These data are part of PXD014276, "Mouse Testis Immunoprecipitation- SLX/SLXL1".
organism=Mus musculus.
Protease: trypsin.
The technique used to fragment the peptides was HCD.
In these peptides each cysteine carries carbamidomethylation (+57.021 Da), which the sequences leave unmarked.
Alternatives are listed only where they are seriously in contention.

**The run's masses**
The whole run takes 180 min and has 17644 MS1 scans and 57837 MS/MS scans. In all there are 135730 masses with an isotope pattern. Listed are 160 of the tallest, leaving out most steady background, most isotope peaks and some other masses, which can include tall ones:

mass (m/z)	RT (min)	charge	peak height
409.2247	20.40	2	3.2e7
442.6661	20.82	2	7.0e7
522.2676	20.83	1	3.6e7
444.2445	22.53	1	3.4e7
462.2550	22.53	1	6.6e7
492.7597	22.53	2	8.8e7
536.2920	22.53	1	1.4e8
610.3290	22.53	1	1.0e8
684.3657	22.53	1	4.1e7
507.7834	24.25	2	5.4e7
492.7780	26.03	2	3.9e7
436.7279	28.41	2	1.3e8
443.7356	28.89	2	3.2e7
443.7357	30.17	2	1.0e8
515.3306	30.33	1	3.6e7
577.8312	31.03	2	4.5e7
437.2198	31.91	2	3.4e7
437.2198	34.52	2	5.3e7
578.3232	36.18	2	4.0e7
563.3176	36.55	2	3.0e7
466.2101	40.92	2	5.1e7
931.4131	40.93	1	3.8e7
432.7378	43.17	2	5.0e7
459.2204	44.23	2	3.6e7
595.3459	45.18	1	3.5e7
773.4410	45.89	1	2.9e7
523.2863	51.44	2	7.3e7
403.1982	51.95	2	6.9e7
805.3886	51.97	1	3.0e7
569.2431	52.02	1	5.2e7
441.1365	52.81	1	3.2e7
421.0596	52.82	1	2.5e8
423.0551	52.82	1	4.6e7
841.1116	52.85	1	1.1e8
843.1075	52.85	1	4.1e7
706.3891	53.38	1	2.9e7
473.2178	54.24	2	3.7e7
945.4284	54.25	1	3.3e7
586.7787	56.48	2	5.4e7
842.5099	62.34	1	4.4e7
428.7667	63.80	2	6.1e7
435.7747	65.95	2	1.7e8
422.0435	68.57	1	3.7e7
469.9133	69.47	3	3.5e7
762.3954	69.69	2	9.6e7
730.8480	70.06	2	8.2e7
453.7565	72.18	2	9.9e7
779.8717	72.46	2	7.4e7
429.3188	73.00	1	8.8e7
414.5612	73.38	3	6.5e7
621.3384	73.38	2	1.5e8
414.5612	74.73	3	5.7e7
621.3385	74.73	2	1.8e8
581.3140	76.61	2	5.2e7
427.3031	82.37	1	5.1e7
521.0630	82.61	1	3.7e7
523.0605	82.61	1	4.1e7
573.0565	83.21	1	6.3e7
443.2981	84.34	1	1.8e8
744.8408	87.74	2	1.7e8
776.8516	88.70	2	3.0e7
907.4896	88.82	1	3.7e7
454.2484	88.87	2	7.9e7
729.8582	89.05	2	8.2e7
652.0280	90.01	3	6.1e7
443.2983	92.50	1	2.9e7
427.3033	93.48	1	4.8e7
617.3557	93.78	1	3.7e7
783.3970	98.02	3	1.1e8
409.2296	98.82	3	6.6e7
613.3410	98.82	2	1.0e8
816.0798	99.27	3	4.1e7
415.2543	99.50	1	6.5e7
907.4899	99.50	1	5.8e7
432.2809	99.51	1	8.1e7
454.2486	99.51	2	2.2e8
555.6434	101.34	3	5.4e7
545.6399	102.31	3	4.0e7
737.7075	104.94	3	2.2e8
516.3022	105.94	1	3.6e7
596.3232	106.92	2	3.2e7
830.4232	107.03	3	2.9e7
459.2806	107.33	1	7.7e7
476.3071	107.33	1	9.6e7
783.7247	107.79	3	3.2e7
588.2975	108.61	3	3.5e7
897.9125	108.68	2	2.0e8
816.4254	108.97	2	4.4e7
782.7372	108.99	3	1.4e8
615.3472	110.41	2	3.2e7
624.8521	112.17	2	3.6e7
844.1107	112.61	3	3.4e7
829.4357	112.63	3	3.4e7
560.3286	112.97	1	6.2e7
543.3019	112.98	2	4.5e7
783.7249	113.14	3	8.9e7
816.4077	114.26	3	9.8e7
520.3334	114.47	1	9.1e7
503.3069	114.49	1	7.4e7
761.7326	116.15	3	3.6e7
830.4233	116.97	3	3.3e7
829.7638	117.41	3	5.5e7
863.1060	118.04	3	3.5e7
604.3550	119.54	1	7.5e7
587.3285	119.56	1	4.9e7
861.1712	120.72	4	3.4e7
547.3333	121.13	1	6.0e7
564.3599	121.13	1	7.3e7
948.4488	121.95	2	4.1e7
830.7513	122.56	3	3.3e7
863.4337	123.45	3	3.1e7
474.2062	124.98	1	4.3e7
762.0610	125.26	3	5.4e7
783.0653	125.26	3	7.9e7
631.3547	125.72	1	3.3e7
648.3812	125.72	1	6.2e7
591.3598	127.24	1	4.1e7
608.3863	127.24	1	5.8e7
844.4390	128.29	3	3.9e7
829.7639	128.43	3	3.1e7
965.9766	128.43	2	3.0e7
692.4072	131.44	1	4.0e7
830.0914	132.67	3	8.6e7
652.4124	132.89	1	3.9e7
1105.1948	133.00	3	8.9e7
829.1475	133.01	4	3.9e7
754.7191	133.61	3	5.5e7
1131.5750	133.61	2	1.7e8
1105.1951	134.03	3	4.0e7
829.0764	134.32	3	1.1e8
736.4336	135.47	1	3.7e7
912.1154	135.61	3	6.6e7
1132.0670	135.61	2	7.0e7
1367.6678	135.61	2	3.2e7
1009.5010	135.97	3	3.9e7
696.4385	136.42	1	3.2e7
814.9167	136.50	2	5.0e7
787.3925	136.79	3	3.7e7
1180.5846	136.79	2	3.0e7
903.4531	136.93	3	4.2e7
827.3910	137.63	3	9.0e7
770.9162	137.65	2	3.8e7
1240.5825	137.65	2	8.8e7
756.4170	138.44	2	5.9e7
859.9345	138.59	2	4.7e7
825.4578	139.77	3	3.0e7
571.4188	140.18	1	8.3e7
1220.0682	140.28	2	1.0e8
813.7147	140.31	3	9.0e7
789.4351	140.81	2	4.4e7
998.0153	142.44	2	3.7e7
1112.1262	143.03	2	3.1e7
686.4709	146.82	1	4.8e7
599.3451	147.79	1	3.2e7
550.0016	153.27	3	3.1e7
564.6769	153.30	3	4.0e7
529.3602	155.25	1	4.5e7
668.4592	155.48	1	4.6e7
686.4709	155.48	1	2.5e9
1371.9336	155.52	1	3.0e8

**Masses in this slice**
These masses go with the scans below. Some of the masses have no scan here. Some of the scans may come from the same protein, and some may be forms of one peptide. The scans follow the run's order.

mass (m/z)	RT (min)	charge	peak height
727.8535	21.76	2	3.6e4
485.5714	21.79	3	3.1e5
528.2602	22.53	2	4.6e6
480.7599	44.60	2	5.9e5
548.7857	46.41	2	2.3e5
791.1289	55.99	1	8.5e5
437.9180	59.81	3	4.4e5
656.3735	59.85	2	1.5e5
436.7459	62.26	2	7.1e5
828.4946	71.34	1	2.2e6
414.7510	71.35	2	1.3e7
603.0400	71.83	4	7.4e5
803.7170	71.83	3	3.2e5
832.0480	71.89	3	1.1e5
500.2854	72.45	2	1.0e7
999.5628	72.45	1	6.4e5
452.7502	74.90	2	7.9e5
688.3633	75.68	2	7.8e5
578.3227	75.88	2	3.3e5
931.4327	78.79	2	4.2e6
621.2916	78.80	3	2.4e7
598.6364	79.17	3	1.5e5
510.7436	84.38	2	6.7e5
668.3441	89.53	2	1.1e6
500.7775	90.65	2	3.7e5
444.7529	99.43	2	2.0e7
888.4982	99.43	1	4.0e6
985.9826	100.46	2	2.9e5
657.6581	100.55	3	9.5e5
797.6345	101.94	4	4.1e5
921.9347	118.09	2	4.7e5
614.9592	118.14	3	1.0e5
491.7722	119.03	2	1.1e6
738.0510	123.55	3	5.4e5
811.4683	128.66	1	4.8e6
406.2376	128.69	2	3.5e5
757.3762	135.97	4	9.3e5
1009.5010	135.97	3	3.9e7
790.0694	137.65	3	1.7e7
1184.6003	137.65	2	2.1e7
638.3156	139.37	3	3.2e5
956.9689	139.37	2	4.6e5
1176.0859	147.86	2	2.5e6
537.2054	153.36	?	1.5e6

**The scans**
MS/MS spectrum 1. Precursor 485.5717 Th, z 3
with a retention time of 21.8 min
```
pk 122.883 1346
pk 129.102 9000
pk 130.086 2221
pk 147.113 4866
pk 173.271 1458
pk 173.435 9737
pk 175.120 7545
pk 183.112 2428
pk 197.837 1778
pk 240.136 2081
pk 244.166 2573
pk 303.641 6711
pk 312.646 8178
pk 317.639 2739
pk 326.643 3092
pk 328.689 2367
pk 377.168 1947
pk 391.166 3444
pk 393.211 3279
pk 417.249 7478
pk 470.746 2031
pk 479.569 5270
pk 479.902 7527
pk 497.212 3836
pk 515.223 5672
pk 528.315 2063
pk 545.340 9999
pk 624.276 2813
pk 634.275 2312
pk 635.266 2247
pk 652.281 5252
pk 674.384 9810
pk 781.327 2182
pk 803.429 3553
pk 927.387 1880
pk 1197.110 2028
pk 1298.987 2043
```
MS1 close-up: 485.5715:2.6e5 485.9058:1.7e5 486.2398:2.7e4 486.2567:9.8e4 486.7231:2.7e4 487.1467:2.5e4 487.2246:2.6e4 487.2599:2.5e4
Peak identities: 545.340 is y4, 674.384 is y5, 175.120 is y1, 479.902 is p-NH3 3+, 417.249 is y3, 515.223 is b4, 479.569 is p-H2O 3+, 652.281 is b5, 497.212 is b4-H2O, 803.429 is y6, 391.166 is b6 2+, 393.211 is y6-H2O 2+, 326.643 is b5 2+, 317.639 is b5-H2O 2+, 328.689 is y5-H2O 2+, 634.275 is b5-H2O, 781.327 is b6, 528.315 is y4-NH3, 470.746 is y7 2+
What it could be: {"ENRDHEEKLER": "very high"}

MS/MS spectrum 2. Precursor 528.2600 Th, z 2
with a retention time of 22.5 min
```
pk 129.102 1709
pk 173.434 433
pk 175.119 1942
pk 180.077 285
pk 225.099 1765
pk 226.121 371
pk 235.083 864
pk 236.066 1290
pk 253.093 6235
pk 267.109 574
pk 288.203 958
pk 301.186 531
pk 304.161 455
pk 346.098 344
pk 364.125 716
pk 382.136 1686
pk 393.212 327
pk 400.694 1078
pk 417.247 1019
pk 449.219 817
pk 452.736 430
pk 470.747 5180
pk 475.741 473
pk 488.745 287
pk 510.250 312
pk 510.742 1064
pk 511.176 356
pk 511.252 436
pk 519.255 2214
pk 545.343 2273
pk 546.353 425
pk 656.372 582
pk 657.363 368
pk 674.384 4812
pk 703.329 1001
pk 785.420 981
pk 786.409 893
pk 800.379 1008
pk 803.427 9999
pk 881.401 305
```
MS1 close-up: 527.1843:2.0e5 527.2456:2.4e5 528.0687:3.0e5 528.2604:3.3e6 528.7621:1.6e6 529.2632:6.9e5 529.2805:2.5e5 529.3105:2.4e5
Against scan 1, the neutral mass is about 399.19 Da lighter. The peaks in common include that scan's y1, y3, y4, y5, y6 and y7 2+. Moved by the same mass: that scan's b5 to 253.093 (b2 here), b6 to 382.136 (b3 here).
Peak identities: 803.427 is y6, 253.093 is b2, 470.747 is y7 2+, 674.384 is y5, 545.343 is y4, 519.255 is p-H2O 2+, 175.119 is y1, 225.099 is a2, 382.136 is b3, 417.247 is y3, 785.420 is y6-H2O, 235.083 is b2-H2O, 364.125 is b3-H2O, 656.372 is y5-H2O, 267.109 is internal HE, 304.161 is y2, 657.363 is y5-NH3, 511.176 is b4, 393.212 is y6-H2O 2+, 881.401 is b7
What it could be: {"DHEEKLER": "very high"}

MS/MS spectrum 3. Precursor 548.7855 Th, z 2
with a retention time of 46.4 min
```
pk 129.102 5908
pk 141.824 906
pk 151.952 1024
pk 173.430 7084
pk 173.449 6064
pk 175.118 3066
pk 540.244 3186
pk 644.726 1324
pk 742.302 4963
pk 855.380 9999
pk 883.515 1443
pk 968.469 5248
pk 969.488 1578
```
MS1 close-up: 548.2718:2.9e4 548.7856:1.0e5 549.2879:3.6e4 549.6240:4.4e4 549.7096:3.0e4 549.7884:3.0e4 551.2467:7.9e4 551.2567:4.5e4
Peak identities: 855.380 is y7, 968.469 is y8, 742.302 is y6, 540.244 is y4, 175.118 is y1
What it could be: {"KLLSDSYDR": "very high"}

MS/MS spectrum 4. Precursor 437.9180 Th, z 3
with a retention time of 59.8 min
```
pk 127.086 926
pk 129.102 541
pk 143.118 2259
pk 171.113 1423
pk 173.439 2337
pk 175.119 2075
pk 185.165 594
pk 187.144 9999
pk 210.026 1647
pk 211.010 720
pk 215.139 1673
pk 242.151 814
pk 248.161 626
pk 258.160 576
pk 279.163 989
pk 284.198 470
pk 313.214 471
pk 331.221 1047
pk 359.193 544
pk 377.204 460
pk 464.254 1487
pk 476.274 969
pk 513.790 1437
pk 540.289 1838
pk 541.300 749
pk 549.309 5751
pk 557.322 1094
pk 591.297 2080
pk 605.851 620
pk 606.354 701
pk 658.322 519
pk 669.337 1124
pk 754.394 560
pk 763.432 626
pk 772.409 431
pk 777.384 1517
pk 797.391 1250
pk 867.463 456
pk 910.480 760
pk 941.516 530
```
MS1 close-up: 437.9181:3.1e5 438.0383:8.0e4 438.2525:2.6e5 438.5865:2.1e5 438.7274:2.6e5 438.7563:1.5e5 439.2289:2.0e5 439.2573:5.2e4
Peak identities: 187.144 is a2, 549.309 is y9 2+, 143.118 is internal AV-CO, 175.119 is y1, 540.289 is y4-NH3, 215.139 is b2, 464.254 is y7 2+, 513.790 is y8 2+, 171.113 is internal AV, 797.391 is y6-NH3, 669.337 is y5-NH3, 557.322 is y4, 331.221 is y2, 279.163 is y4 2+, 242.151 is internal LQ, 910.480 is y7-NH3, 606.354 is y10 2+ isotope, 605.851 is y10 2+, 284.198 is internal LAV
What it could be: {"TLAVLQEPERR": "very high"}

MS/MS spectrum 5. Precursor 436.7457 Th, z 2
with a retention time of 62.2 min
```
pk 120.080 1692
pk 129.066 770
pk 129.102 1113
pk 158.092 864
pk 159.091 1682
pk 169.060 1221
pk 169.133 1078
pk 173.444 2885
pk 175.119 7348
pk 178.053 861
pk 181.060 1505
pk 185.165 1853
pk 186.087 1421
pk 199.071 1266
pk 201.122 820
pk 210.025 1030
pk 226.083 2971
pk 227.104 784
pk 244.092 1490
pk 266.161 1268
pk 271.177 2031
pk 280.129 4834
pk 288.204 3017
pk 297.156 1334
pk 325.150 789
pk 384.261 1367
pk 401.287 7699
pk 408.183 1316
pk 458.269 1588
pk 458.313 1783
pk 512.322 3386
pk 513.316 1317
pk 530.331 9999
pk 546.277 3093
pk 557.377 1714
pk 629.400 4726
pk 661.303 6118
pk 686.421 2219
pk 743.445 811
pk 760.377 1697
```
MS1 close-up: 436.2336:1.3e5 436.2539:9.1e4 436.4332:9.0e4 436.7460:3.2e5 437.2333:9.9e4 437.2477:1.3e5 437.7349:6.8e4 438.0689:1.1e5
Peak identities: 530.331 is y4, 401.287 is y3, 175.119 is y1, 629.400 is y5, 512.322 is y4-H2O, 288.204 is y2, 226.083 is b2-H2O, 271.177 is y2-NH3, 244.092 is b2, 384.261 is y3-NH3, 158.092 is y1-NH3, 743.445 is y6, 325.150 is b3-H2O
What it could be: {"ENVELIR": "very high"}

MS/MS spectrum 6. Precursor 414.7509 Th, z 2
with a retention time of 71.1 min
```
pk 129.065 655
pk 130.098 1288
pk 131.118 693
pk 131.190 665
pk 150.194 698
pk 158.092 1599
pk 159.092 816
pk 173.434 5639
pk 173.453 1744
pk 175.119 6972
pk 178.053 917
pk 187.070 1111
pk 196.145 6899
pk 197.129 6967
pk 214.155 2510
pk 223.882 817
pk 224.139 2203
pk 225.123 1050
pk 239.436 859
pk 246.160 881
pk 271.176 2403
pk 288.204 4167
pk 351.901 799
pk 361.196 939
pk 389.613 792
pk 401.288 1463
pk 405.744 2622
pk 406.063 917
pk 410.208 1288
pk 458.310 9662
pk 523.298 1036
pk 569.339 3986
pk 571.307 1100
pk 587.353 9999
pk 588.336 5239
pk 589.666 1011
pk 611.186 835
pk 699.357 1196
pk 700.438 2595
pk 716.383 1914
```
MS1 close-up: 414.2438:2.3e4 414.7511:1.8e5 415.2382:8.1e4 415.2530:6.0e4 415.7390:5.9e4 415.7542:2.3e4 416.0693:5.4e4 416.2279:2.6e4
Peak identities: 587.353 is y5, 458.310 is y4, 175.119 is y1, 288.204 is y2, 569.339 is y5-H2O, 405.744 is p-H2O 2+, 700.438 is y6, 214.155 is a2, 271.176 is y2-NH3, 224.139 is b2-H2O, 158.092 is y1-NH3, 401.288 is y3, 410.208 is b4-H2O, 187.070 is internal EG, 225.123 is b2-NH3
What it could be: {"QLEGILR": "very high"}

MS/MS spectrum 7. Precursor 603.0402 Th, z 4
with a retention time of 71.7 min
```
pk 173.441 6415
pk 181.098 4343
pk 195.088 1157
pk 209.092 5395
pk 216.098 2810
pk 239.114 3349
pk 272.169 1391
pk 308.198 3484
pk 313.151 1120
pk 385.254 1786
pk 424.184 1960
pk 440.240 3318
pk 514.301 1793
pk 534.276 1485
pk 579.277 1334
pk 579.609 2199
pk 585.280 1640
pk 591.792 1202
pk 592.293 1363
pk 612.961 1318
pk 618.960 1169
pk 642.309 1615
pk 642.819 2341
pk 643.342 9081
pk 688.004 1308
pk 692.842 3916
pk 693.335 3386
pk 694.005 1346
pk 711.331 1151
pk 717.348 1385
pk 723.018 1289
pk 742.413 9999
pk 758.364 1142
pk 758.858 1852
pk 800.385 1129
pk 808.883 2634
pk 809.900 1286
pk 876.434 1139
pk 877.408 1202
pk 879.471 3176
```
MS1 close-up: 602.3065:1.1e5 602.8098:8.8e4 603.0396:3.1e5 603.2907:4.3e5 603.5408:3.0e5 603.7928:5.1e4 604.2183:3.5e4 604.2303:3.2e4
Peak identities: 742.413 is y6, 643.342 is y5, 209.092 is b2-H2O, 692.842 is y12 2+, 239.114 is internal TH, 440.240 is y7 2+, 879.471 is y7, 216.098 is internal SQ, 808.883 is y14 2+, 424.184 is b4-H2O, 514.301 is y4, 385.254 is y3, 585.280 is y15 3+, 642.309 is y11 2+, 534.276 is y9 2+, 272.169 is y2, 592.293 is y10 2+ isotope, 591.792 is y10 2+, 877.408 is y15 2+, 618.960 is y16 3+, 758.364 is y13 2+, 876.434 is b8-H2O, 800.385 is y14-NH3 2+, 313.151 is internal PSQ
What it could be: {"EPSQLTHTMTTDSTHVEEIPR": "very high"}

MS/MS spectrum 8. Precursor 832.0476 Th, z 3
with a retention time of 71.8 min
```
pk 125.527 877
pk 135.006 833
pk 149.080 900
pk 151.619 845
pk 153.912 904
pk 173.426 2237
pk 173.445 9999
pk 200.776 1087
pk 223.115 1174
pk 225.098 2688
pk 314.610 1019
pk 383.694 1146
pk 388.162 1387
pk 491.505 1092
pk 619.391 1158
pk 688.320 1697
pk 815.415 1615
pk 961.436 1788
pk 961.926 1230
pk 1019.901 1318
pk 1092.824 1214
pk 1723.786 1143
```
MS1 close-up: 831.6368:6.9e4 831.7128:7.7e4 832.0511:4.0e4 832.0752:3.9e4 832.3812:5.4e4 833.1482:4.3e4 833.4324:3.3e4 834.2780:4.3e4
Peak identities: 225.098 is b2, 961.436 is y17 2+, 688.320 is y6, 388.162 is b3
What it could be: {"SHYLAPEGFQMSEAEKPEGEEK as its M+1 isotope": "low"}

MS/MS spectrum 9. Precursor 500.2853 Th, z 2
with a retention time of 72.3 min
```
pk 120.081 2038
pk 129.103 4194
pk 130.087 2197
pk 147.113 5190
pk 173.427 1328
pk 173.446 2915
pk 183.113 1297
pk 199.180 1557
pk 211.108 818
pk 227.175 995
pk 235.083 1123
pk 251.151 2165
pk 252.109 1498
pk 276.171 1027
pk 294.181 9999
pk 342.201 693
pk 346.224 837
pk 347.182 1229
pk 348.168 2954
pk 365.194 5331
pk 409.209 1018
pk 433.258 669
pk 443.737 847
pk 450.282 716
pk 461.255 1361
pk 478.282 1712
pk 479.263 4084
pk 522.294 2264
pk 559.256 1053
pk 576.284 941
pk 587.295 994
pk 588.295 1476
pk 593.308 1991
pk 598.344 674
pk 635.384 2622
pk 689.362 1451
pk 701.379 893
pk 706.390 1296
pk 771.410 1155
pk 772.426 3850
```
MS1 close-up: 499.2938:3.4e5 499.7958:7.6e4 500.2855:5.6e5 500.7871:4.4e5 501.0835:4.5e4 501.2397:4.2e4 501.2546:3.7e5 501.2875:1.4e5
Peak identities: 294.181 is y2, 365.194 is b3, 147.113 is y1, 129.103 is y1-H2O, 479.263 is internal HLLD, 348.168 is b3-NH3, 635.384 is y5, 522.294 is y4, 130.087 is y1-NH3, 251.151 is internal HL, 120.081 is immonium F, 478.282 is b4, 199.180 is internal LL-CO, 252.109 is internal NH, 689.362 is b6-NH3, 461.255 is b4-NH3, 706.390 is b6, 347.182 is b3-H2O, 276.171 is y2-H2O, 409.209 is y3, 227.175 is internal LL, 211.108 is b2-NH3, 450.282 is a4, 342.201 is internal LLD
What it could be: {"LNHLLDFK": "very high"}

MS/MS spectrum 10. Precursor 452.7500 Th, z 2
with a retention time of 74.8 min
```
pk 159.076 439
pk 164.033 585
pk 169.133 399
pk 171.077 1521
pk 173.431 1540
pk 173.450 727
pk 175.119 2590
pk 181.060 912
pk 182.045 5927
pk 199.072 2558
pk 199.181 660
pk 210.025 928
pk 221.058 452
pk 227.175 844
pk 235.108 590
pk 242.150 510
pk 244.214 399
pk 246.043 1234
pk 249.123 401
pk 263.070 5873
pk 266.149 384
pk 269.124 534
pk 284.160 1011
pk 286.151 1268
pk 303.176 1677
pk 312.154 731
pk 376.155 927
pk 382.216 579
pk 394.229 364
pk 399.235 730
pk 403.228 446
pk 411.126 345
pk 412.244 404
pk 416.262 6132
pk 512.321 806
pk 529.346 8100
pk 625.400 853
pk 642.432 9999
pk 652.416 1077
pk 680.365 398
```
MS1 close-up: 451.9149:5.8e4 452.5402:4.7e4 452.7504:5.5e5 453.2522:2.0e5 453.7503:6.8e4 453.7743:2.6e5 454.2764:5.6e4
Peak identities: 642.432 is y5, 529.346 is y4, 416.262 is y3, 263.070 is b2, 175.119 is y1, 199.072 is b2-CH4SO, 303.176 is y2, 286.151 is y2-NH3, 376.155 is b3, 625.400 is y5-NH3, 227.175 is internal LL, 512.321 is y4-NH3, 312.154 is b3-CH4SO, 399.235 is y3-NH3, 199.181 is internal LL-CO, 242.150 is internal LQ
What it could be: {"DM[+15.9949]LLLQR": "very high"}

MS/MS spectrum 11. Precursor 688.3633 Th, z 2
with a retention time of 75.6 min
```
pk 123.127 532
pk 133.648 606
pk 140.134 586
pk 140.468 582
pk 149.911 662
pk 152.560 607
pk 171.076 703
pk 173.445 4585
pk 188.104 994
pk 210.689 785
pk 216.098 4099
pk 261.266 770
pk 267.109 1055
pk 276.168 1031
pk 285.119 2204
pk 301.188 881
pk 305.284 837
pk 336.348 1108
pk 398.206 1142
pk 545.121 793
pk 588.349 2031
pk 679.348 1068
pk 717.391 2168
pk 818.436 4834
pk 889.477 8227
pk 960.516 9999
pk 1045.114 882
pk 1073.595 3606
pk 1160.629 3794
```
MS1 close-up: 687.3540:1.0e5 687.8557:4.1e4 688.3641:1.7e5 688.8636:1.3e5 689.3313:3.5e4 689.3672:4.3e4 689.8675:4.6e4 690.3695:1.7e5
Peak identities: 960.516 is y9, 889.477 is y8, 818.436 is y7, 216.098 is b2, 1160.629 is y11, 1073.595 is y10, 285.119 is b3-H2O, 717.391 is y6, 588.349 is y5, 398.206 is b4-H2O, 276.168 is y2, 188.104 is a2
What it could be: {"NTSLAATEAQLTR": "very high"}

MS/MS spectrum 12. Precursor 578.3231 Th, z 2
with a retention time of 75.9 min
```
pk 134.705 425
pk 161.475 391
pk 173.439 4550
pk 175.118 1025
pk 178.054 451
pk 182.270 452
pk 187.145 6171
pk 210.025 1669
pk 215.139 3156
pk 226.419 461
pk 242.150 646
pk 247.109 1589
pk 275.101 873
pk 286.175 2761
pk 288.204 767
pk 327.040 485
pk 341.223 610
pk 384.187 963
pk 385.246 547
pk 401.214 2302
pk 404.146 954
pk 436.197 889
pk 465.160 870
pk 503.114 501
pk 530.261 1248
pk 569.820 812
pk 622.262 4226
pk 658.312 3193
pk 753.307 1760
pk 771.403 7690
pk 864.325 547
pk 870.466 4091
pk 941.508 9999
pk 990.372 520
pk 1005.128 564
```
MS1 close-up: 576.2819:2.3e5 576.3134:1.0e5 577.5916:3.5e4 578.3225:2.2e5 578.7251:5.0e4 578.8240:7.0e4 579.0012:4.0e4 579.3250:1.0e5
Against scan 4, the neutral mass is about 156.10 Da lighter. Recurring here: that scan's b2 and y1. Shifted by that mass: that scan's y4 to 401.214 (y3 here).
Peak identities: 941.508 is y8, 771.403 is y6, 187.145 is a2, 870.466 is y7, 658.312 is y5, 215.139 is b2, 286.175 is b3, 401.214 is y3, 530.261 is y4, 175.118 is y1, 384.187 is y3-NH3, 569.820 is p-NH3 2+, 242.150 is internal LQ, 385.246 is b4
What it could be: {"TLAVLQEPER": "very high"}

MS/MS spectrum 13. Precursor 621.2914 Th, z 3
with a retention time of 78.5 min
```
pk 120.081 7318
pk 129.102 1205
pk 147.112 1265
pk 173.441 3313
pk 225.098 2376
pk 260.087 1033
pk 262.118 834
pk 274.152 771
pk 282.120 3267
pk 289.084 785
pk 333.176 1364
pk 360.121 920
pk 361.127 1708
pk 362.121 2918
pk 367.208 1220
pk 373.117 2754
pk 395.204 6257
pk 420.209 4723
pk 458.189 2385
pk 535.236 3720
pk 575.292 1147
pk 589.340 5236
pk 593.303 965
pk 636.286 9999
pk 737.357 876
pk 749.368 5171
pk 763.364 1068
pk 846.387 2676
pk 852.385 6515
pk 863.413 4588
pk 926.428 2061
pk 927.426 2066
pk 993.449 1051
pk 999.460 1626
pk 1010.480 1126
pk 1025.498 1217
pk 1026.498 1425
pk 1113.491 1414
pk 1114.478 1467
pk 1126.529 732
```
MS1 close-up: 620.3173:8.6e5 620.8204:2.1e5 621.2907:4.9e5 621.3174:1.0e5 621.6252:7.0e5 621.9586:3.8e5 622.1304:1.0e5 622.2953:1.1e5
Peak identities: 636.286 is y6, 120.081 is immonium F, 852.385 is b9, 395.204 is b4, 749.368 is y7, 420.209 is y4, 863.413 is y8, 535.236 is y5, 282.120 is b3, 846.387 is y8-NH3, 458.189 is internal PTSGD, 225.098 is b2, 999.460 is b10, 1113.491 is b11, 333.176 is y3, 147.112 is y1, 367.208 is a4, 129.102 is y1-H2O, 575.292 is b6-H2O, 1010.480 is y9, 993.449 is y9-NH3, 260.087 is internal SGD, 593.303 is b6, 737.357 is b8, 262.118 is internal FN
What it could be: {"SHGLPTSGDFNLTDSGEK": "very high"}

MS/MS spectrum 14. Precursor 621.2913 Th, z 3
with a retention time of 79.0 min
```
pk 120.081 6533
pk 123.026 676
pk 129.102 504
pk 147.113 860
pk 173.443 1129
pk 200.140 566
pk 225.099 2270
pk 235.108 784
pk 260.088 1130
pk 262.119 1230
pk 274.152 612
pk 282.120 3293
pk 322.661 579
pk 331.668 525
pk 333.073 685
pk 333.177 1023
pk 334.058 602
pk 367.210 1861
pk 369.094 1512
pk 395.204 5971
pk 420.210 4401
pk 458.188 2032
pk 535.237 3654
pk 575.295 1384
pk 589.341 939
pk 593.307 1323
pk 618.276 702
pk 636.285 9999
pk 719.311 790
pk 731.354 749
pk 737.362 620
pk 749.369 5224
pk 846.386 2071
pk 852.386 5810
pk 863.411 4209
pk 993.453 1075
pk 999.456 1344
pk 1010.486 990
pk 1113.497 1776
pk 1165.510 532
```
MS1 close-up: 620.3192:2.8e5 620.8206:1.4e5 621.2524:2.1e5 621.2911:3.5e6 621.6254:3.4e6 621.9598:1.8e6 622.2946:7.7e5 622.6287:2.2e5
Same precursor as scan 13. Shared peaks include scan 13's y1, y3, y4, y5, y6, y7, y8 and y9.
Peak identities: 636.285 is y6, 120.081 is immonium F, 395.204 is b4, 852.386 is b9, 749.369 is y7, 420.210 is y4, 863.411 is y8, 535.237 is y5, 282.120 is b3, 225.099 is b2, 846.386 is y8-NH3, 458.188 is internal PTSGD, 367.210 is a4, 1113.497 is b11, 575.295 is b6-H2O, 999.456 is b10, 593.307 is b6, 262.119 is internal FN, 260.088 is internal SGD, 993.453 is y9-NH3, 333.177 is y3, 1010.486 is y9, 147.113 is y1, 731.354 is y7-H2O, 618.276 is y6-H2O, 737.362 is b8, 1165.510 is y11-NH3, 331.668 is b7-H2O 2+, 129.102 is y1-H2O
What it could be: {"SHGLPTSGDFNLTDSGEK": "very high"}

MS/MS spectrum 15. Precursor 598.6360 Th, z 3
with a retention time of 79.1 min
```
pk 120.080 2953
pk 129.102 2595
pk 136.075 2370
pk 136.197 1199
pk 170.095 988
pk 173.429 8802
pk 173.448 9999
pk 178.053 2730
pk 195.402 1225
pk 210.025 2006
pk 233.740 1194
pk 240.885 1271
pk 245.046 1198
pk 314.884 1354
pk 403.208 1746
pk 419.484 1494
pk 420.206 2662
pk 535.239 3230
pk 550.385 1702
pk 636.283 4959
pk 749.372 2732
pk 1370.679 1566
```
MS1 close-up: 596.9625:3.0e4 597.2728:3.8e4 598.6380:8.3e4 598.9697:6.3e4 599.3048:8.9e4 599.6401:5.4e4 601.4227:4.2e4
Peak identities: 636.283 is y6, 535.239 is y5, 120.080 is immonium F, 749.372 is y7, 420.206 is y4, 129.102 is y1-H2O
What it could be: {"IKQLEGDFNLTDSGEK": "high"}

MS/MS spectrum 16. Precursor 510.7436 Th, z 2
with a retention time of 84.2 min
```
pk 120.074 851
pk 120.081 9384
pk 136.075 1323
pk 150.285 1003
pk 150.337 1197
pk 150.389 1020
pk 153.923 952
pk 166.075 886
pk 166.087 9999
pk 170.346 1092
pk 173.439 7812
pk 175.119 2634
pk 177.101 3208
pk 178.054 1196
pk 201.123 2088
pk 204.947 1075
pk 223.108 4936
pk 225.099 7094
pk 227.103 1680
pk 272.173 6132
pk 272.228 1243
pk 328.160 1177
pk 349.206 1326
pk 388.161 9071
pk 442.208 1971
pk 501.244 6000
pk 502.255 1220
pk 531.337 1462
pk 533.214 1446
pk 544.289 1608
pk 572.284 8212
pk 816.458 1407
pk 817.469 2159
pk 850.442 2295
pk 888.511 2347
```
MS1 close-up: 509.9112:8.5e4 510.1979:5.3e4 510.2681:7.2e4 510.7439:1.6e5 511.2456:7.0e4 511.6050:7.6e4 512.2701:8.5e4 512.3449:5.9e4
Peak identities: 166.087 is y1, 120.081 is immonium F, 388.161 is b3, 572.284 is b5, 225.099 is b2, 501.244 is b4, 223.108 is y2, 227.103 is internal PE, 544.289 is a5, 136.075 is immonium Y
What it could be: {"SHYLAPEGF": "very high"}

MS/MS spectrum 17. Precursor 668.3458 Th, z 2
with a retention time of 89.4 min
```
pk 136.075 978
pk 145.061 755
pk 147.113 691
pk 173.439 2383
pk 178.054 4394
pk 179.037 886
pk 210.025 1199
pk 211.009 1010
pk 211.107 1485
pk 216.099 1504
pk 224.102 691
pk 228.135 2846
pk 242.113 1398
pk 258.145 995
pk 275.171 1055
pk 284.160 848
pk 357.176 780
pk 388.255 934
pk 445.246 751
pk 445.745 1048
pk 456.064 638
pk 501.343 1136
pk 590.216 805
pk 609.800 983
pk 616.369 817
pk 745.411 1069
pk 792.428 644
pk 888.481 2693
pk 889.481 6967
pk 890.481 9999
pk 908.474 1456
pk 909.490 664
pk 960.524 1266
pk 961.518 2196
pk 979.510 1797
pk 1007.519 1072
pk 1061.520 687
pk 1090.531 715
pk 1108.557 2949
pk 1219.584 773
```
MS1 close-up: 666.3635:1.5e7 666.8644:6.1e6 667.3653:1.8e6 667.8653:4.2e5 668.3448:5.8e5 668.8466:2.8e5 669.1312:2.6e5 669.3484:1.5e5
Peak identities: 1108.557 is y9, 228.135 is b2, 979.510 is y8, 211.107 is b2-NH3, 908.474 is y7, 501.343 is y4, 745.411 is y6, 275.171 is y2, 258.145 is y2-NH3, 609.800 is y10-H2O 2+, 136.075 is immonium Y, 388.255 is y3, 616.369 is y5, 357.176 is b3, 1219.584 is y10-NH3, 1090.531 is y9-H2O, 147.113 is y1, 1061.520 is b9
What it could be: {"VQEAYEDLLQK": "very high"}

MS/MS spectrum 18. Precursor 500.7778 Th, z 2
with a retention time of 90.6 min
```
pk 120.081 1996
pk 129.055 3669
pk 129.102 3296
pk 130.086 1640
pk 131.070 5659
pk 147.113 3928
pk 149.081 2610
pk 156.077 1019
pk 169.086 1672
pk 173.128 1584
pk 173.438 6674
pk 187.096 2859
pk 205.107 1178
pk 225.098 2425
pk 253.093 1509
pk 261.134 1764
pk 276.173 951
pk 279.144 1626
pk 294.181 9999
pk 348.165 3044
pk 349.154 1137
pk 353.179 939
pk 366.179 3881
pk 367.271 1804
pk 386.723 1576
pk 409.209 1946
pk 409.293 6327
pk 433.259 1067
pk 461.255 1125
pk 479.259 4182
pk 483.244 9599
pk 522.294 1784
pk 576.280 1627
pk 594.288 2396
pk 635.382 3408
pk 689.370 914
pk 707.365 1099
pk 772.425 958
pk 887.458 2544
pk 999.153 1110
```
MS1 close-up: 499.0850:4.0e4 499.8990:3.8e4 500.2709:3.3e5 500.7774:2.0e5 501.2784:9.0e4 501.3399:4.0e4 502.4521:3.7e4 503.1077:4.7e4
Relative to scan 9, the neutral mass is about 0.99 Da heavier. Shared peaks include that scan's y1, y2, y3, y4 and y5. Moved by the same mass: that scan's b3 to 366.179, b4 to 479.259, b6 to 707.365.
Peak identities: 294.181 is y2, 479.259 is b4, 147.113 is y1, 366.179 is b3, 635.382 is y5, 129.102 is y1-H2O, 348.165 is b3-H2O, 887.458 is y7, 225.098 is internal N[+0.9840]H-CO, 120.081 is immonium F, 409.209 is y3, 522.294 is y4, 130.086 is y1-NH3, 386.723 is y6 2+, 253.093 is internal N[+0.9840]H, 349.154 is b3-NH3, 461.255 is b4-H2O, 707.365 is b6, 772.425 is y6, 276.173 is y2-H2O, 689.370 is b6-H2O
What it could be: {"LN[+0.9840]HLLDFK": "very high"}

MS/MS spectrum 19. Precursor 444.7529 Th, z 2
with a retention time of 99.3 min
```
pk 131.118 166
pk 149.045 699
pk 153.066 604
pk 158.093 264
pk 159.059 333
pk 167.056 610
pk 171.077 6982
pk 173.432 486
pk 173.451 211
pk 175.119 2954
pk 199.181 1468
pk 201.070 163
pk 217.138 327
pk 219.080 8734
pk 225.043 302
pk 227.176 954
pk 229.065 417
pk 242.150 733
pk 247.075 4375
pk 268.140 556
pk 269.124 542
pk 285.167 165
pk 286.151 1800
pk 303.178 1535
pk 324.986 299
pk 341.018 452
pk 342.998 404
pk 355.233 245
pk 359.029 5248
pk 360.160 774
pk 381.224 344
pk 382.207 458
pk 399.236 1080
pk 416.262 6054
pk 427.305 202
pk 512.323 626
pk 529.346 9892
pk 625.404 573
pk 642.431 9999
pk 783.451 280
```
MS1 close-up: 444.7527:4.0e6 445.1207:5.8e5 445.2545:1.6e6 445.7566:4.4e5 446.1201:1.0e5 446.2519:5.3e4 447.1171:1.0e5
Against scan 10, the neutral mass is about 15.99 Da lighter. Recurring here: scan 10's y1, y2, y3, y4 and y5. Shifted by that mass: that scan's b2 to 247.075, b3 to 360.160.
Peak identities: 642.431 is y5, 529.346 is y4, 219.080 is a2, 416.262 is y3, 247.075 is b2, 175.119 is y1, 286.151 is y2-NH3, 303.178 is y2, 199.181 is internal LL-CO, 399.236 is y3-NH3, 227.176 is internal LL, 360.160 is b3, 242.150 is internal LQ, 512.323 is y4-NH3, 625.404 is y5-NH3, 229.065 is b2-H2O, 158.093 is y1-NH3, 355.233 is internal LLQ, 285.167 is y2-H2O
What it could be: {"DMLLLQR": "very high"}

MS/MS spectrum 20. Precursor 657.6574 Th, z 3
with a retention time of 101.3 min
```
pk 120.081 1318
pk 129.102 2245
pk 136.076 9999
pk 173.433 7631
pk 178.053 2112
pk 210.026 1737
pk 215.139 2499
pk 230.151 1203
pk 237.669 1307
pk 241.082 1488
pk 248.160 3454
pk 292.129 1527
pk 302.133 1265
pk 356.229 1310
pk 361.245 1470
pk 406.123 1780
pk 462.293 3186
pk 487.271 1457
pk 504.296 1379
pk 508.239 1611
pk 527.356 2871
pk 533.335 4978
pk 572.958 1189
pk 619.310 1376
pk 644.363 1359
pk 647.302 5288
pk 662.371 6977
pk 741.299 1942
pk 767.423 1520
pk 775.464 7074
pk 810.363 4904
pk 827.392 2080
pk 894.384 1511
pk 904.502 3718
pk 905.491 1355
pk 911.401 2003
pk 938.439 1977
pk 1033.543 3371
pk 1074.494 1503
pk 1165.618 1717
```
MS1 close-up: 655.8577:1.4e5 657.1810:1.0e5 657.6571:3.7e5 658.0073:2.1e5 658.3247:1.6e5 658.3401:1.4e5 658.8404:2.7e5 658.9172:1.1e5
Peak identities: 136.076 is immonium Y, 775.464 is y7, 662.371 is y6, 647.302 is b5, 533.335 is y5, 810.363 is b6, 904.502 is y8, 248.160 is y2, 1033.543 is y9, 462.293 is y4, 215.139 is internal TL, 129.102 is y1-H2O, 406.123 is internal NMC, 292.129 is internal YQ, 361.245 is y3, 487.271 is b4, 619.310 is a5, 644.363 is y6-H2O, 356.229 is b3, 302.133 is internal EAT, 230.151 is y2-H2O
What it could be: {"KINMCYQEELEATLTK": "very high"}

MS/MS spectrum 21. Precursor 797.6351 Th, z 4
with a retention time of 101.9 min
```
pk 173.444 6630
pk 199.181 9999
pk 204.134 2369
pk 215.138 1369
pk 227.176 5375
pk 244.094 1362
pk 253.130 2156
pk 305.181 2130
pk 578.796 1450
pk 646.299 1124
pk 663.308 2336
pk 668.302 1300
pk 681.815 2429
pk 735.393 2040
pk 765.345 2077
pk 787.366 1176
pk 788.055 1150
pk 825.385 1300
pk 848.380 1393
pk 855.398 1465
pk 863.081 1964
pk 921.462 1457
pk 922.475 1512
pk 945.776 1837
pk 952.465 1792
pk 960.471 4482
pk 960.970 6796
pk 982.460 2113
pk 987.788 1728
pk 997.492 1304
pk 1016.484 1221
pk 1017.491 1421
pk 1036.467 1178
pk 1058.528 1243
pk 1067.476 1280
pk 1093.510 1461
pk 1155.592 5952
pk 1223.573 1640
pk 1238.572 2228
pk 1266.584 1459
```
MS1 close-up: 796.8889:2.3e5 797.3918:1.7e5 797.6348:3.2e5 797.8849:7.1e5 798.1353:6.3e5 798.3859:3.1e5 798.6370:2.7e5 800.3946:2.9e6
Peak identities: 199.181 is a2, 960.970 is y17 2+ isotope, 1155.592 is y10, 227.176 is b2, 960.471 is y17 2+, 204.134 is y2, 305.181 is y3, 735.393 is y7, 863.081 is y23 3+, 987.788 is y26 3+, 855.398 is y15 2+, 921.462 is y8, 215.138 is internal LT, 244.094 is internal EN, 825.385 is y22 3+, 1058.528 is y9
What it could be: {"LLENMLDSSHQPLDSSHQPHWSTELTGK": "high"}

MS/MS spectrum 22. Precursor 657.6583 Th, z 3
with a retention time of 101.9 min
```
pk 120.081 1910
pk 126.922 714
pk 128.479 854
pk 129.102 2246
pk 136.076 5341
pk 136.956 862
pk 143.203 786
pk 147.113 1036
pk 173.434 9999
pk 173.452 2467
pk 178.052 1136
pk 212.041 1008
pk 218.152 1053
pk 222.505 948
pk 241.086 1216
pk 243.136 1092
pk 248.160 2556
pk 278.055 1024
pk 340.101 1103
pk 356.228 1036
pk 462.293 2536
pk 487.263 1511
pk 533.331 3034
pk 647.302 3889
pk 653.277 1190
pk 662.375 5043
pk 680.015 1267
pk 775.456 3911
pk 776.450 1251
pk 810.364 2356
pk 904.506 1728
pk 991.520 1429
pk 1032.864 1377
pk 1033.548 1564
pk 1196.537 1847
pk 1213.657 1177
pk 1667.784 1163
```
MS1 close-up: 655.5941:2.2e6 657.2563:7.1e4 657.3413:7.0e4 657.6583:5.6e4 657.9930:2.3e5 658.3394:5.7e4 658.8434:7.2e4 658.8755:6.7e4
Same precursor as scan 20. Shared peaks include scan 20's b6, y2, y4, y5, y6, y7, y8 and y9.
Peak identities: 136.076 is immonium Y, 662.375 is y6, 775.456 is y7, 647.302 is b5, 533.331 is y5, 248.160 is y2, 462.293 is y4, 810.364 is b6, 129.102 is y1-H2O, 904.506 is y8, 1033.548 is y9, 243.136 is internal EL, 147.113 is y1, 356.228 is b3
What it could be: {"KINMCYQEELEATLTK": "very high"}

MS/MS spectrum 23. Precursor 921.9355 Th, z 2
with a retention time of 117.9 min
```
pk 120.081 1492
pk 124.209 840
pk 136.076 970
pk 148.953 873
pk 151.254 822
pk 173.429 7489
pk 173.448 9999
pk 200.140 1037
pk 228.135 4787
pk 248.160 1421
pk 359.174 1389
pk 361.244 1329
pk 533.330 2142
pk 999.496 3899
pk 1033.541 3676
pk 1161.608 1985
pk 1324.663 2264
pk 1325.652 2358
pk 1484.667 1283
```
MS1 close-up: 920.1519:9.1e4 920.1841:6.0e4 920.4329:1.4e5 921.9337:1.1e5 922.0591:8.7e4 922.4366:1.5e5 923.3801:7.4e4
Against scan 20, this peptide measures about 128.09 Da lighter. Shared peaks include scan 20's y2, y3, y5 and y9. Shifted by that mass: scan 20's b3 to 228.135 (b2 here), b4 to 359.174 (b3 here).
Peak identities: 228.135 is b2, 1033.541 is y9, 1324.663 is y11, 533.330 is y5, 1161.608 is y10, 248.160 is y2, 359.174 is b3, 361.244 is y3, 200.140 is a2, 136.076 is immonium Y
What it could be: {"INMCYQEELEATLTK": "very high"}

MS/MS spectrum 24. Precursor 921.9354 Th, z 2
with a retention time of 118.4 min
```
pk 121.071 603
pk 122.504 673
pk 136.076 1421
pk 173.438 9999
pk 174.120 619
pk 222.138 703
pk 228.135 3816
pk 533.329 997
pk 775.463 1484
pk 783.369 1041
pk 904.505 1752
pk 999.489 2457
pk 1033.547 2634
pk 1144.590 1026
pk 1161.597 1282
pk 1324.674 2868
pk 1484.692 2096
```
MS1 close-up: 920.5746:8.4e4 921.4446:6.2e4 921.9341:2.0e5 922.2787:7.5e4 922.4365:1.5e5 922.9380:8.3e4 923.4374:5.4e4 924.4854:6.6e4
Same precursor as scan 23. The peaks in common include that scan's b2, y5, y9, y10 and y11.
Peak identities: 228.135 is b2, 1324.674 is y11, 1033.547 is y9, 1484.692 is y12, 904.505 is y8, 775.463 is y7, 136.076 is immonium Y, 1161.597 is y10, 1144.590 is y10-NH3, 533.329 is y5
What it could be: {"INMCYQEELEATLTK": "very high"}

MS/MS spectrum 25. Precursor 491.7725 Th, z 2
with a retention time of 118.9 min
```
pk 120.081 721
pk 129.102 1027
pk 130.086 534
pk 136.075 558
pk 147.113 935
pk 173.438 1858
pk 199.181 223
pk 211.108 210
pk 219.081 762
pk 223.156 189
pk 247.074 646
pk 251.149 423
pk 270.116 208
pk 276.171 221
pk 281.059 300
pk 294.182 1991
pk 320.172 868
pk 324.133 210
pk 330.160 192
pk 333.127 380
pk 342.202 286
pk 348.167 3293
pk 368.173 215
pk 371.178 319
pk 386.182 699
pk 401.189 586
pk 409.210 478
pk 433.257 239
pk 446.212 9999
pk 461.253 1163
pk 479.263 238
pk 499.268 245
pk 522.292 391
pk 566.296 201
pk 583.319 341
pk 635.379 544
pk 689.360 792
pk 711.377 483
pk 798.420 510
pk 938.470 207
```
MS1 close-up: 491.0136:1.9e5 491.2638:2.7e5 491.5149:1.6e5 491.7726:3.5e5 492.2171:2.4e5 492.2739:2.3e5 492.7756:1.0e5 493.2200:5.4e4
Compared with scan 9, the neutral mass is about 17.03 Da lighter. Shared peaks include scan 9's y1, y2, y3, y4 and y5. Moved by the same mass: that scan's b3 to 348.167, b4 to 461.253, b6 to 689.360.
Peak identities: 348.167 is b3, 294.182 is y2, 461.253 is b4, 129.102 is y1-H2O, 147.113 is y1, 320.172 is a3, 689.360 is b6, 120.081 is immonium F, 635.379 is y5, 130.086 is y1-NH3, 409.210 is y3, 522.292 is y4, 342.202 is internal LLD, 433.257 is a4, 479.263 is internal HLLD, 276.171 is y2-H2O, 211.108 is b2, 330.160 is b3-H2O
What it could be: {"LN[-17.0265]HLLDFK": "moderate"}

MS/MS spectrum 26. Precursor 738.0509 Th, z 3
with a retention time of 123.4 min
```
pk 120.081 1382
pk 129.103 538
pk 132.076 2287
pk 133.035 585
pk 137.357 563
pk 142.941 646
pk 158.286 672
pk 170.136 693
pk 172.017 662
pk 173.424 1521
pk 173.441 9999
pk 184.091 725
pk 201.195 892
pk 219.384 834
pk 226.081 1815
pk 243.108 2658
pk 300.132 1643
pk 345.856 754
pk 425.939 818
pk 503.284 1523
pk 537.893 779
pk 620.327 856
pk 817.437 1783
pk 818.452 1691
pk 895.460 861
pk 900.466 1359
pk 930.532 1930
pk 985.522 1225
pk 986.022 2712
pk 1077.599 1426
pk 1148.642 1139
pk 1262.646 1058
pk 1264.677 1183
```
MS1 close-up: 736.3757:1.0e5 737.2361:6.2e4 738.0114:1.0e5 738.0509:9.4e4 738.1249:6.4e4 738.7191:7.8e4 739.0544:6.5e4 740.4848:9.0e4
Peak identities: 986.022 is y18 2+ isotope, 243.108 is b2, 930.532 is y8, 226.081 is b2-NH3, 817.437 is y7, 300.132 is b3, 503.284 is y4, 1077.599 is y9, 120.081 is immonium F, 900.466 is y16 2+, 985.522 is y18 2+, 1148.642 is y10, 129.103 is y1-H2O
What it could be: {"NQGILDTAHNAFLSQVNELK": "high"}

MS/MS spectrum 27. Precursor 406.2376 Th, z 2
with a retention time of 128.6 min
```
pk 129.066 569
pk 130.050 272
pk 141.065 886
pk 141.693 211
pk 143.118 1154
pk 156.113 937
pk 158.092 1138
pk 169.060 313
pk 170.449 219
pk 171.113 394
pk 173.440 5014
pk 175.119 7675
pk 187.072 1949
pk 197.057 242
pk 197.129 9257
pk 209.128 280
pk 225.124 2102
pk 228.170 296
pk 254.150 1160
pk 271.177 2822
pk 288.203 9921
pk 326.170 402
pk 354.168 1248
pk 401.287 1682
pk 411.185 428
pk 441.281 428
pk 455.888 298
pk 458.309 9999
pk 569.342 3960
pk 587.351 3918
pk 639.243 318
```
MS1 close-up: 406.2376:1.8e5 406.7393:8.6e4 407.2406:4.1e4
Compared with scan 6, this peptide measures about 17.03 Da lighter. The peaks in common include that scan's y1, y2, y3, y4 and y5.
Peak identities: 458.309 is y4, 288.203 is y2, 197.129 is a2, 175.119 is y1, 569.342 is y5-H2O, 587.351 is y5, 271.177 is y2-NH3, 225.124 is b2, 187.072 is internal EG, 401.287 is y3, 354.168 is b3, 143.118 is internal GI-CO, 158.092 is y1-NH3, 411.185 is b4, 441.281 is y4-NH3, 326.170 is a3, 171.113 is internal GI, 169.060 is internal EG-H2O
What it could be: {"[-17.0265]-QLEGILR": "very high"}

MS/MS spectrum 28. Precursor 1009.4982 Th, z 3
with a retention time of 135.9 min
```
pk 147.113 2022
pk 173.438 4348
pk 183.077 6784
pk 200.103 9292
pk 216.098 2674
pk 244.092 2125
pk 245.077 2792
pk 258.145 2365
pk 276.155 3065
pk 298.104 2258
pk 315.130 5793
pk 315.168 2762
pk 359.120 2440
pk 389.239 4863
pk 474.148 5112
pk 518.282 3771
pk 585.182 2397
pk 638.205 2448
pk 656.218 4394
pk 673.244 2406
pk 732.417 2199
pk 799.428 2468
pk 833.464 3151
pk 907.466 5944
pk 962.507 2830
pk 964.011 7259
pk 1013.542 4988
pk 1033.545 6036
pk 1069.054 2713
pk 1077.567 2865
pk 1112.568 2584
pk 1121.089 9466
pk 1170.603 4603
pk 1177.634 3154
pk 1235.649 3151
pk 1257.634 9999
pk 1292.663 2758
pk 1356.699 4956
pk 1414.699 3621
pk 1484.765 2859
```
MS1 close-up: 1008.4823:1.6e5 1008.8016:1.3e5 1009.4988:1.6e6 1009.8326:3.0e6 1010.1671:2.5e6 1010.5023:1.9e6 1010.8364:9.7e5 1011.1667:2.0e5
Peak identities: 1257.634 is y11, 1121.089 is y20 2+, 200.103 is b2, 964.011 is y17 2+, 183.077 is b2-NH3, 1033.545 is y9, 907.466 is y16 2+, 315.130 is b3, 474.148 is internal DEND, 1013.542 is y18 2+, 1356.699 is y12, 389.239 is y3, 1170.603 is y10, 656.218 is b6-NH3, 518.282 is y4, 1177.634 is y21 2+, 833.464 is y7, 276.155 is y2, 1077.567 is y19 2+, 1484.765 is y13, 962.507 is y8, 245.077 is internal DE, 315.168 is internal SQV, 1069.054 is y19-NH3 2+, 216.098 is internal SQ, 1112.568 is y20-NH3 2+, 799.428 is y14 2+, 359.120 is internal DEN, 673.244 is b6, 258.145 is y2-H2O, 298.104 is b3-NH3, 732.417 is y6, 244.092 is internal QD, 147.113 is y1
What it could be: {"AQDENDLSQVLSELQVSHAETTLELEK": "very high"}

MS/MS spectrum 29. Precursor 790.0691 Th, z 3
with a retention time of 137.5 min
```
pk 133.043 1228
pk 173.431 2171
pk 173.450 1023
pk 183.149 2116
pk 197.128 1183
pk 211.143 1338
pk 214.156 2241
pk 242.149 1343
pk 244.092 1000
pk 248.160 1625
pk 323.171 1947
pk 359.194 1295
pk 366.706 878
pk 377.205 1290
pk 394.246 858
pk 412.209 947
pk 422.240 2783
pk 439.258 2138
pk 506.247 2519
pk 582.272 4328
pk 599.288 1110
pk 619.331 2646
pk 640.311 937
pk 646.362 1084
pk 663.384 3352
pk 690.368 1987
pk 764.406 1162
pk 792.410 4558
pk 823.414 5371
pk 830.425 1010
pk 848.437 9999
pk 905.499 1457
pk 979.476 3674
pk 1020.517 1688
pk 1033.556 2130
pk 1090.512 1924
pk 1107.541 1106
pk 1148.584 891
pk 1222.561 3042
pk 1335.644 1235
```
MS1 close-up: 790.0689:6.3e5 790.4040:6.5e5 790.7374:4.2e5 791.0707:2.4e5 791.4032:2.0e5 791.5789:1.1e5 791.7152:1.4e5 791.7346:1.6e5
Peak identities: 848.437 is y8, 823.414 is b7, 582.272 is internal PPQVC, 979.476 is y9, 663.384 is b6, 1222.561 is y11, 422.240 is internal PPQV, 619.331 is y5, 506.247 is y4, 214.156 is a2, 439.258 is internal PLLD, 1033.556 is b9, 183.149 is internal LP-CO, 690.368 is y6, 323.171 is internal PPQ, 1090.512 is y10-NH3, 248.160 is y2, 242.149 is b2, 211.143 is internal LP, 359.194 is y3-H2O, 377.205 is y3, 1335.644 is y12, 133.043 is immonium C(cam), 1107.541 is y10, 646.362 is b6-NH3, 830.425 is y8-H2O, 244.092 is internal DQ
What it could be: {"QLPPQVCPLLDQMGTALEETK": "very high"}

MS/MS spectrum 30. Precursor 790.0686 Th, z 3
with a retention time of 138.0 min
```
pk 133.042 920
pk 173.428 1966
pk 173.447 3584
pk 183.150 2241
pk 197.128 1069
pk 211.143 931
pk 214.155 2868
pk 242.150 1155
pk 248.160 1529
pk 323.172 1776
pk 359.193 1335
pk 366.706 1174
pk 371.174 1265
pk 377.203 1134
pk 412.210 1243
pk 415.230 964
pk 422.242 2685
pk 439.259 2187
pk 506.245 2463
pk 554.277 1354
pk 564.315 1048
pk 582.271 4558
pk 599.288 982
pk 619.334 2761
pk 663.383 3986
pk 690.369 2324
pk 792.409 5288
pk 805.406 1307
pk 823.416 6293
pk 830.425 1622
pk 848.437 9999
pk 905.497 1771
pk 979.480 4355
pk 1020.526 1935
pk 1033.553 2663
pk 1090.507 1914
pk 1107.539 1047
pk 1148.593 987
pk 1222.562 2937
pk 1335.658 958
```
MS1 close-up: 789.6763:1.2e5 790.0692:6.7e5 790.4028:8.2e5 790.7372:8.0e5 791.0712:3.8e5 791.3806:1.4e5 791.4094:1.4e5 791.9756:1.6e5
The same precursor as scan 29. The peaks in common include scan 29's y4, y5, y6, y8, y9, y10, y11 and y12.
Peak identities: 848.437 is y8, 823.416 is b7, 582.271 is internal PPQVC, 979.480 is y9, 663.383 is b6, 1222.562 is y11, 214.155 is a2, 619.334 is y5, 422.242 is internal PPQV, 1033.553 is b9, 506.245 is y4, 690.369 is y6, 183.150 is internal LP-CO, 439.259 is internal PLLD, 1090.507 is y10-NH3, 323.172 is internal PPQ, 830.425 is y8-H2O, 248.160 is y2, 554.277 is y10 2+, 359.193 is y3-H2O, 805.406 is b7-H2O, 371.174 is internal CPL, 242.150 is b2, 377.203 is y3, 564.315 is b5, 1107.539 is y10, 1335.658 is y12, 211.143 is internal LP, 133.042 is immonium C(cam)
What it could be: {"QLPPQVCPLLDQMGTALEETK": "very high"}

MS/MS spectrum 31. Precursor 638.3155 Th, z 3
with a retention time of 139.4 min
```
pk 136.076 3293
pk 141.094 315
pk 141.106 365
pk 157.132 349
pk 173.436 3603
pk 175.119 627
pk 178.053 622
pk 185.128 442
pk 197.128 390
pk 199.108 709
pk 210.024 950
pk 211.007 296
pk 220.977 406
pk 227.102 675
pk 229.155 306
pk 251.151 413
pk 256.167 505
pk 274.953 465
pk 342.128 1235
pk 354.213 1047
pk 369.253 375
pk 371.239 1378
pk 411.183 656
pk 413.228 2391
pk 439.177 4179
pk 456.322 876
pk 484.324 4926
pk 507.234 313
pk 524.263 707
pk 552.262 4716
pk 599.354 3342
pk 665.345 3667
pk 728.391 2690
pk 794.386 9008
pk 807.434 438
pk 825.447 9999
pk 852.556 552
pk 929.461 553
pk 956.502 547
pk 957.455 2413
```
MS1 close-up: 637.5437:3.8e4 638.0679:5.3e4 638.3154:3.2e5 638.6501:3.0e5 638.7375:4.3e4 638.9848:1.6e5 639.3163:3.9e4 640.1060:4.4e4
Peak identities: 825.447 is y7, 794.386 is b6, 484.324 is y4, 552.262 is b4, 439.177 is b3, 665.345 is b5, 599.354 is y5, 136.076 is immonium Y, 728.391 is y6, 957.455 is b7, 413.228 is y7 2+, 371.239 is y3, 342.128 is internal PED, 354.213 is y3-NH3, 199.108 is internal PE-CO, 524.263 is a4, 227.102 is internal PE, 411.183 is a3, 175.119 is y1, 929.461 is a7, 956.502 is y8, 807.434 is y7-H2O, 251.151 is internal HL, 197.128 is internal PV
What it could be: {"[+42.0106]-MQHLLEYMPEDLPVR": "very high"}

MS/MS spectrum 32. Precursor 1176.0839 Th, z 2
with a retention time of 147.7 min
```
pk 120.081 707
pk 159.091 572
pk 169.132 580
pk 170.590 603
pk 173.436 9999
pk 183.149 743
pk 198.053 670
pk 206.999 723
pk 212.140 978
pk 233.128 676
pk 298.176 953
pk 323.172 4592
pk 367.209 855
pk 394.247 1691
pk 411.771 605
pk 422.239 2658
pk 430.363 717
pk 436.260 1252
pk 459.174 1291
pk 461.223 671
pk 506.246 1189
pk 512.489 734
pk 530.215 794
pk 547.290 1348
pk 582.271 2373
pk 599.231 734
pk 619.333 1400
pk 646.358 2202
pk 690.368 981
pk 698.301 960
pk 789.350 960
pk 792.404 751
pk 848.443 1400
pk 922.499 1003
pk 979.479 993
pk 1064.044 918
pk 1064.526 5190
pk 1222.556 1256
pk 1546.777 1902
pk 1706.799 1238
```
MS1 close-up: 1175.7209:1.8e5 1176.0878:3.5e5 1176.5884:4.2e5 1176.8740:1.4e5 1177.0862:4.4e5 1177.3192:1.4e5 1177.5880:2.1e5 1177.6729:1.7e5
Relative to scan 30, this peptide measures about 17.03 Da lighter. Recurring here: that scan's y4, y5, y6, y8, y9 and y11. Moved by the same mass: that scan's b5 to 547.290, b6 to 646.358.
Peak identities: 323.172 is internal PPQ, 422.239 is internal PPQV, 582.271 is internal PPQVC, 646.358 is b6, 619.333 is y5, 848.443 is y8, 547.290 is b5, 1222.556 is y11, 436.260 is internal LPPQ, 506.246 is y4, 979.479 is y9, 690.368 is y6, 1064.044 is y19 2+
What it could be: {"[-17.0265]-QLPPQVCPLLDQMGTALEETK": "high"}

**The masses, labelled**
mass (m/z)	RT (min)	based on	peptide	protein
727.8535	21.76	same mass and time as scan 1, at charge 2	ENRDHEEKLER	Rpgrip1
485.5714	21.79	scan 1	ENRDHEEKLER	Rpgrip1
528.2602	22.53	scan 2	DHEEKLER	Rpgrip1
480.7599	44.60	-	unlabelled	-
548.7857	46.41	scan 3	KLLSDSYDR	Rpgrip1
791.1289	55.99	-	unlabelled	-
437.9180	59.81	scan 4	TLAVLQEPERR	Rpgrip1
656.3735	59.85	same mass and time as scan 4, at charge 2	TLAVLQEPERR	Rpgrip1
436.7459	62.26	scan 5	ENVELIR	Rpgrip1
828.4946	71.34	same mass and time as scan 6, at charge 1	QLEGILR	Rpgrip1 (or a close relative)
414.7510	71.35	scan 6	QLEGILR	Rpgrip1 (or a close relative)
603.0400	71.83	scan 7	EPSQLTHTMTTDSTHVEEIPR	Rpgrip1
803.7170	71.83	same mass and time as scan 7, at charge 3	EPSQLTHTMTTDSTHVEEIPR	Rpgrip1
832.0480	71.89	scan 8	SHYLAPEGFQMSEAEKPEGEEK as its M+1 isotope (uncertain)	Rpgrip1, if the peptide is right
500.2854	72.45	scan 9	LNHLLDFK	Rpgrip1
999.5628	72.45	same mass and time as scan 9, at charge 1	LNHLLDFK	Rpgrip1
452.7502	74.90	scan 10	DM[+15.9949]LLLQR	Rpgrip1
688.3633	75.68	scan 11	NTSLAATEAQLTR	Rpgrip1
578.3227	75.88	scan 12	TLAVLQEPER	Rpgrip1
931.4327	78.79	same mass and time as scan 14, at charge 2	SHGLPTSGDFNLTDSGEK	a variant or close relative of Rpgrip1
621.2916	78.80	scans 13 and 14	SHGLPTSGDFNLTDSGEK	a variant or close relative of Rpgrip1
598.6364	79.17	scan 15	IKQLEGDFNLTDSGEK	a variant or close relative of Rpgrip1
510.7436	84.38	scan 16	SHYLAPEGF	Rpgrip1
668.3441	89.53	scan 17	VQEAYEDLLQK	Rpgrip1
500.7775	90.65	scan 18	LN[+0.9840]HLLDFK	Rpgrip1
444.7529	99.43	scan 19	DMLLLQR	Rpgrip1
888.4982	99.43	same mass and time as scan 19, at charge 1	DMLLLQR	Rpgrip1
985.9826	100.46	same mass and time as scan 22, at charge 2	KINMCYQEELEATLTK	Rpgrip1
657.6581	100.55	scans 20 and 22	KINMCYQEELEATLTK	Rpgrip1
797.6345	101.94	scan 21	LLENMLDSSHQPLDSSHQPHWSTELTGK	Rpgrip1
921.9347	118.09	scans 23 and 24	INMCYQEELEATLTK	Rpgrip1
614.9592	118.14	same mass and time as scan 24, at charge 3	INMCYQEELEATLTK	Rpgrip1
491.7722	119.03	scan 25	LN[-17.0265]HLLDFK (uncertain)	Rpgrip1, if the peptide is right
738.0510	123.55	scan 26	NQGILDTAHNAFLSQVNELK	Rpgrip1
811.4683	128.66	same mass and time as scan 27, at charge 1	[-17.0265]-QLEGILR	Rpgrip1 (or a close relative)
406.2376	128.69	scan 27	[-17.0265]-QLEGILR	Rpgrip1 (or a close relative)
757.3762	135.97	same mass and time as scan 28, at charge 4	AQDENDLSQVLSELQVSHAETTLELEK	Rpgrip1
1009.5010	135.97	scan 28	AQDENDLSQVLSELQVSHAETTLELEK	Rpgrip1
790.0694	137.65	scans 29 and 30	QLPPQVCPLLDQMGTALEETK	Rpgrip1
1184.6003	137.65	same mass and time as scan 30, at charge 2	QLPPQVCPLLDQMGTALEETK	Rpgrip1
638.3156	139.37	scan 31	[+42.0106]-MQHLLEYMPEDLPVR	Rpgrip1
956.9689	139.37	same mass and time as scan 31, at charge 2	[+42.0106]-MQHLLEYMPEDLPVR	Rpgrip1
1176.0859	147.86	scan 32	[-17.0265]-QLPPQVCPLLDQMGTALEETK	Rpgrip1
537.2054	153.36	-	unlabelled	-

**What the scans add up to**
- Scans 1, 2, 3, 4, 5, 6, 7, 9, 10, 11, 12, 13, 14, 15, 16, 17, 18, 19, 20, 21, 22, 23, 24, 26, 27, 28, 29, 30, 31 and 32: 22 peptides of X-linked retinitis pigmentosa GTPase regulator-interacting protein 1 (Rpgrip1, Q9EPQ2) or of its close relatives. Scans 8 and 25 may belong here too.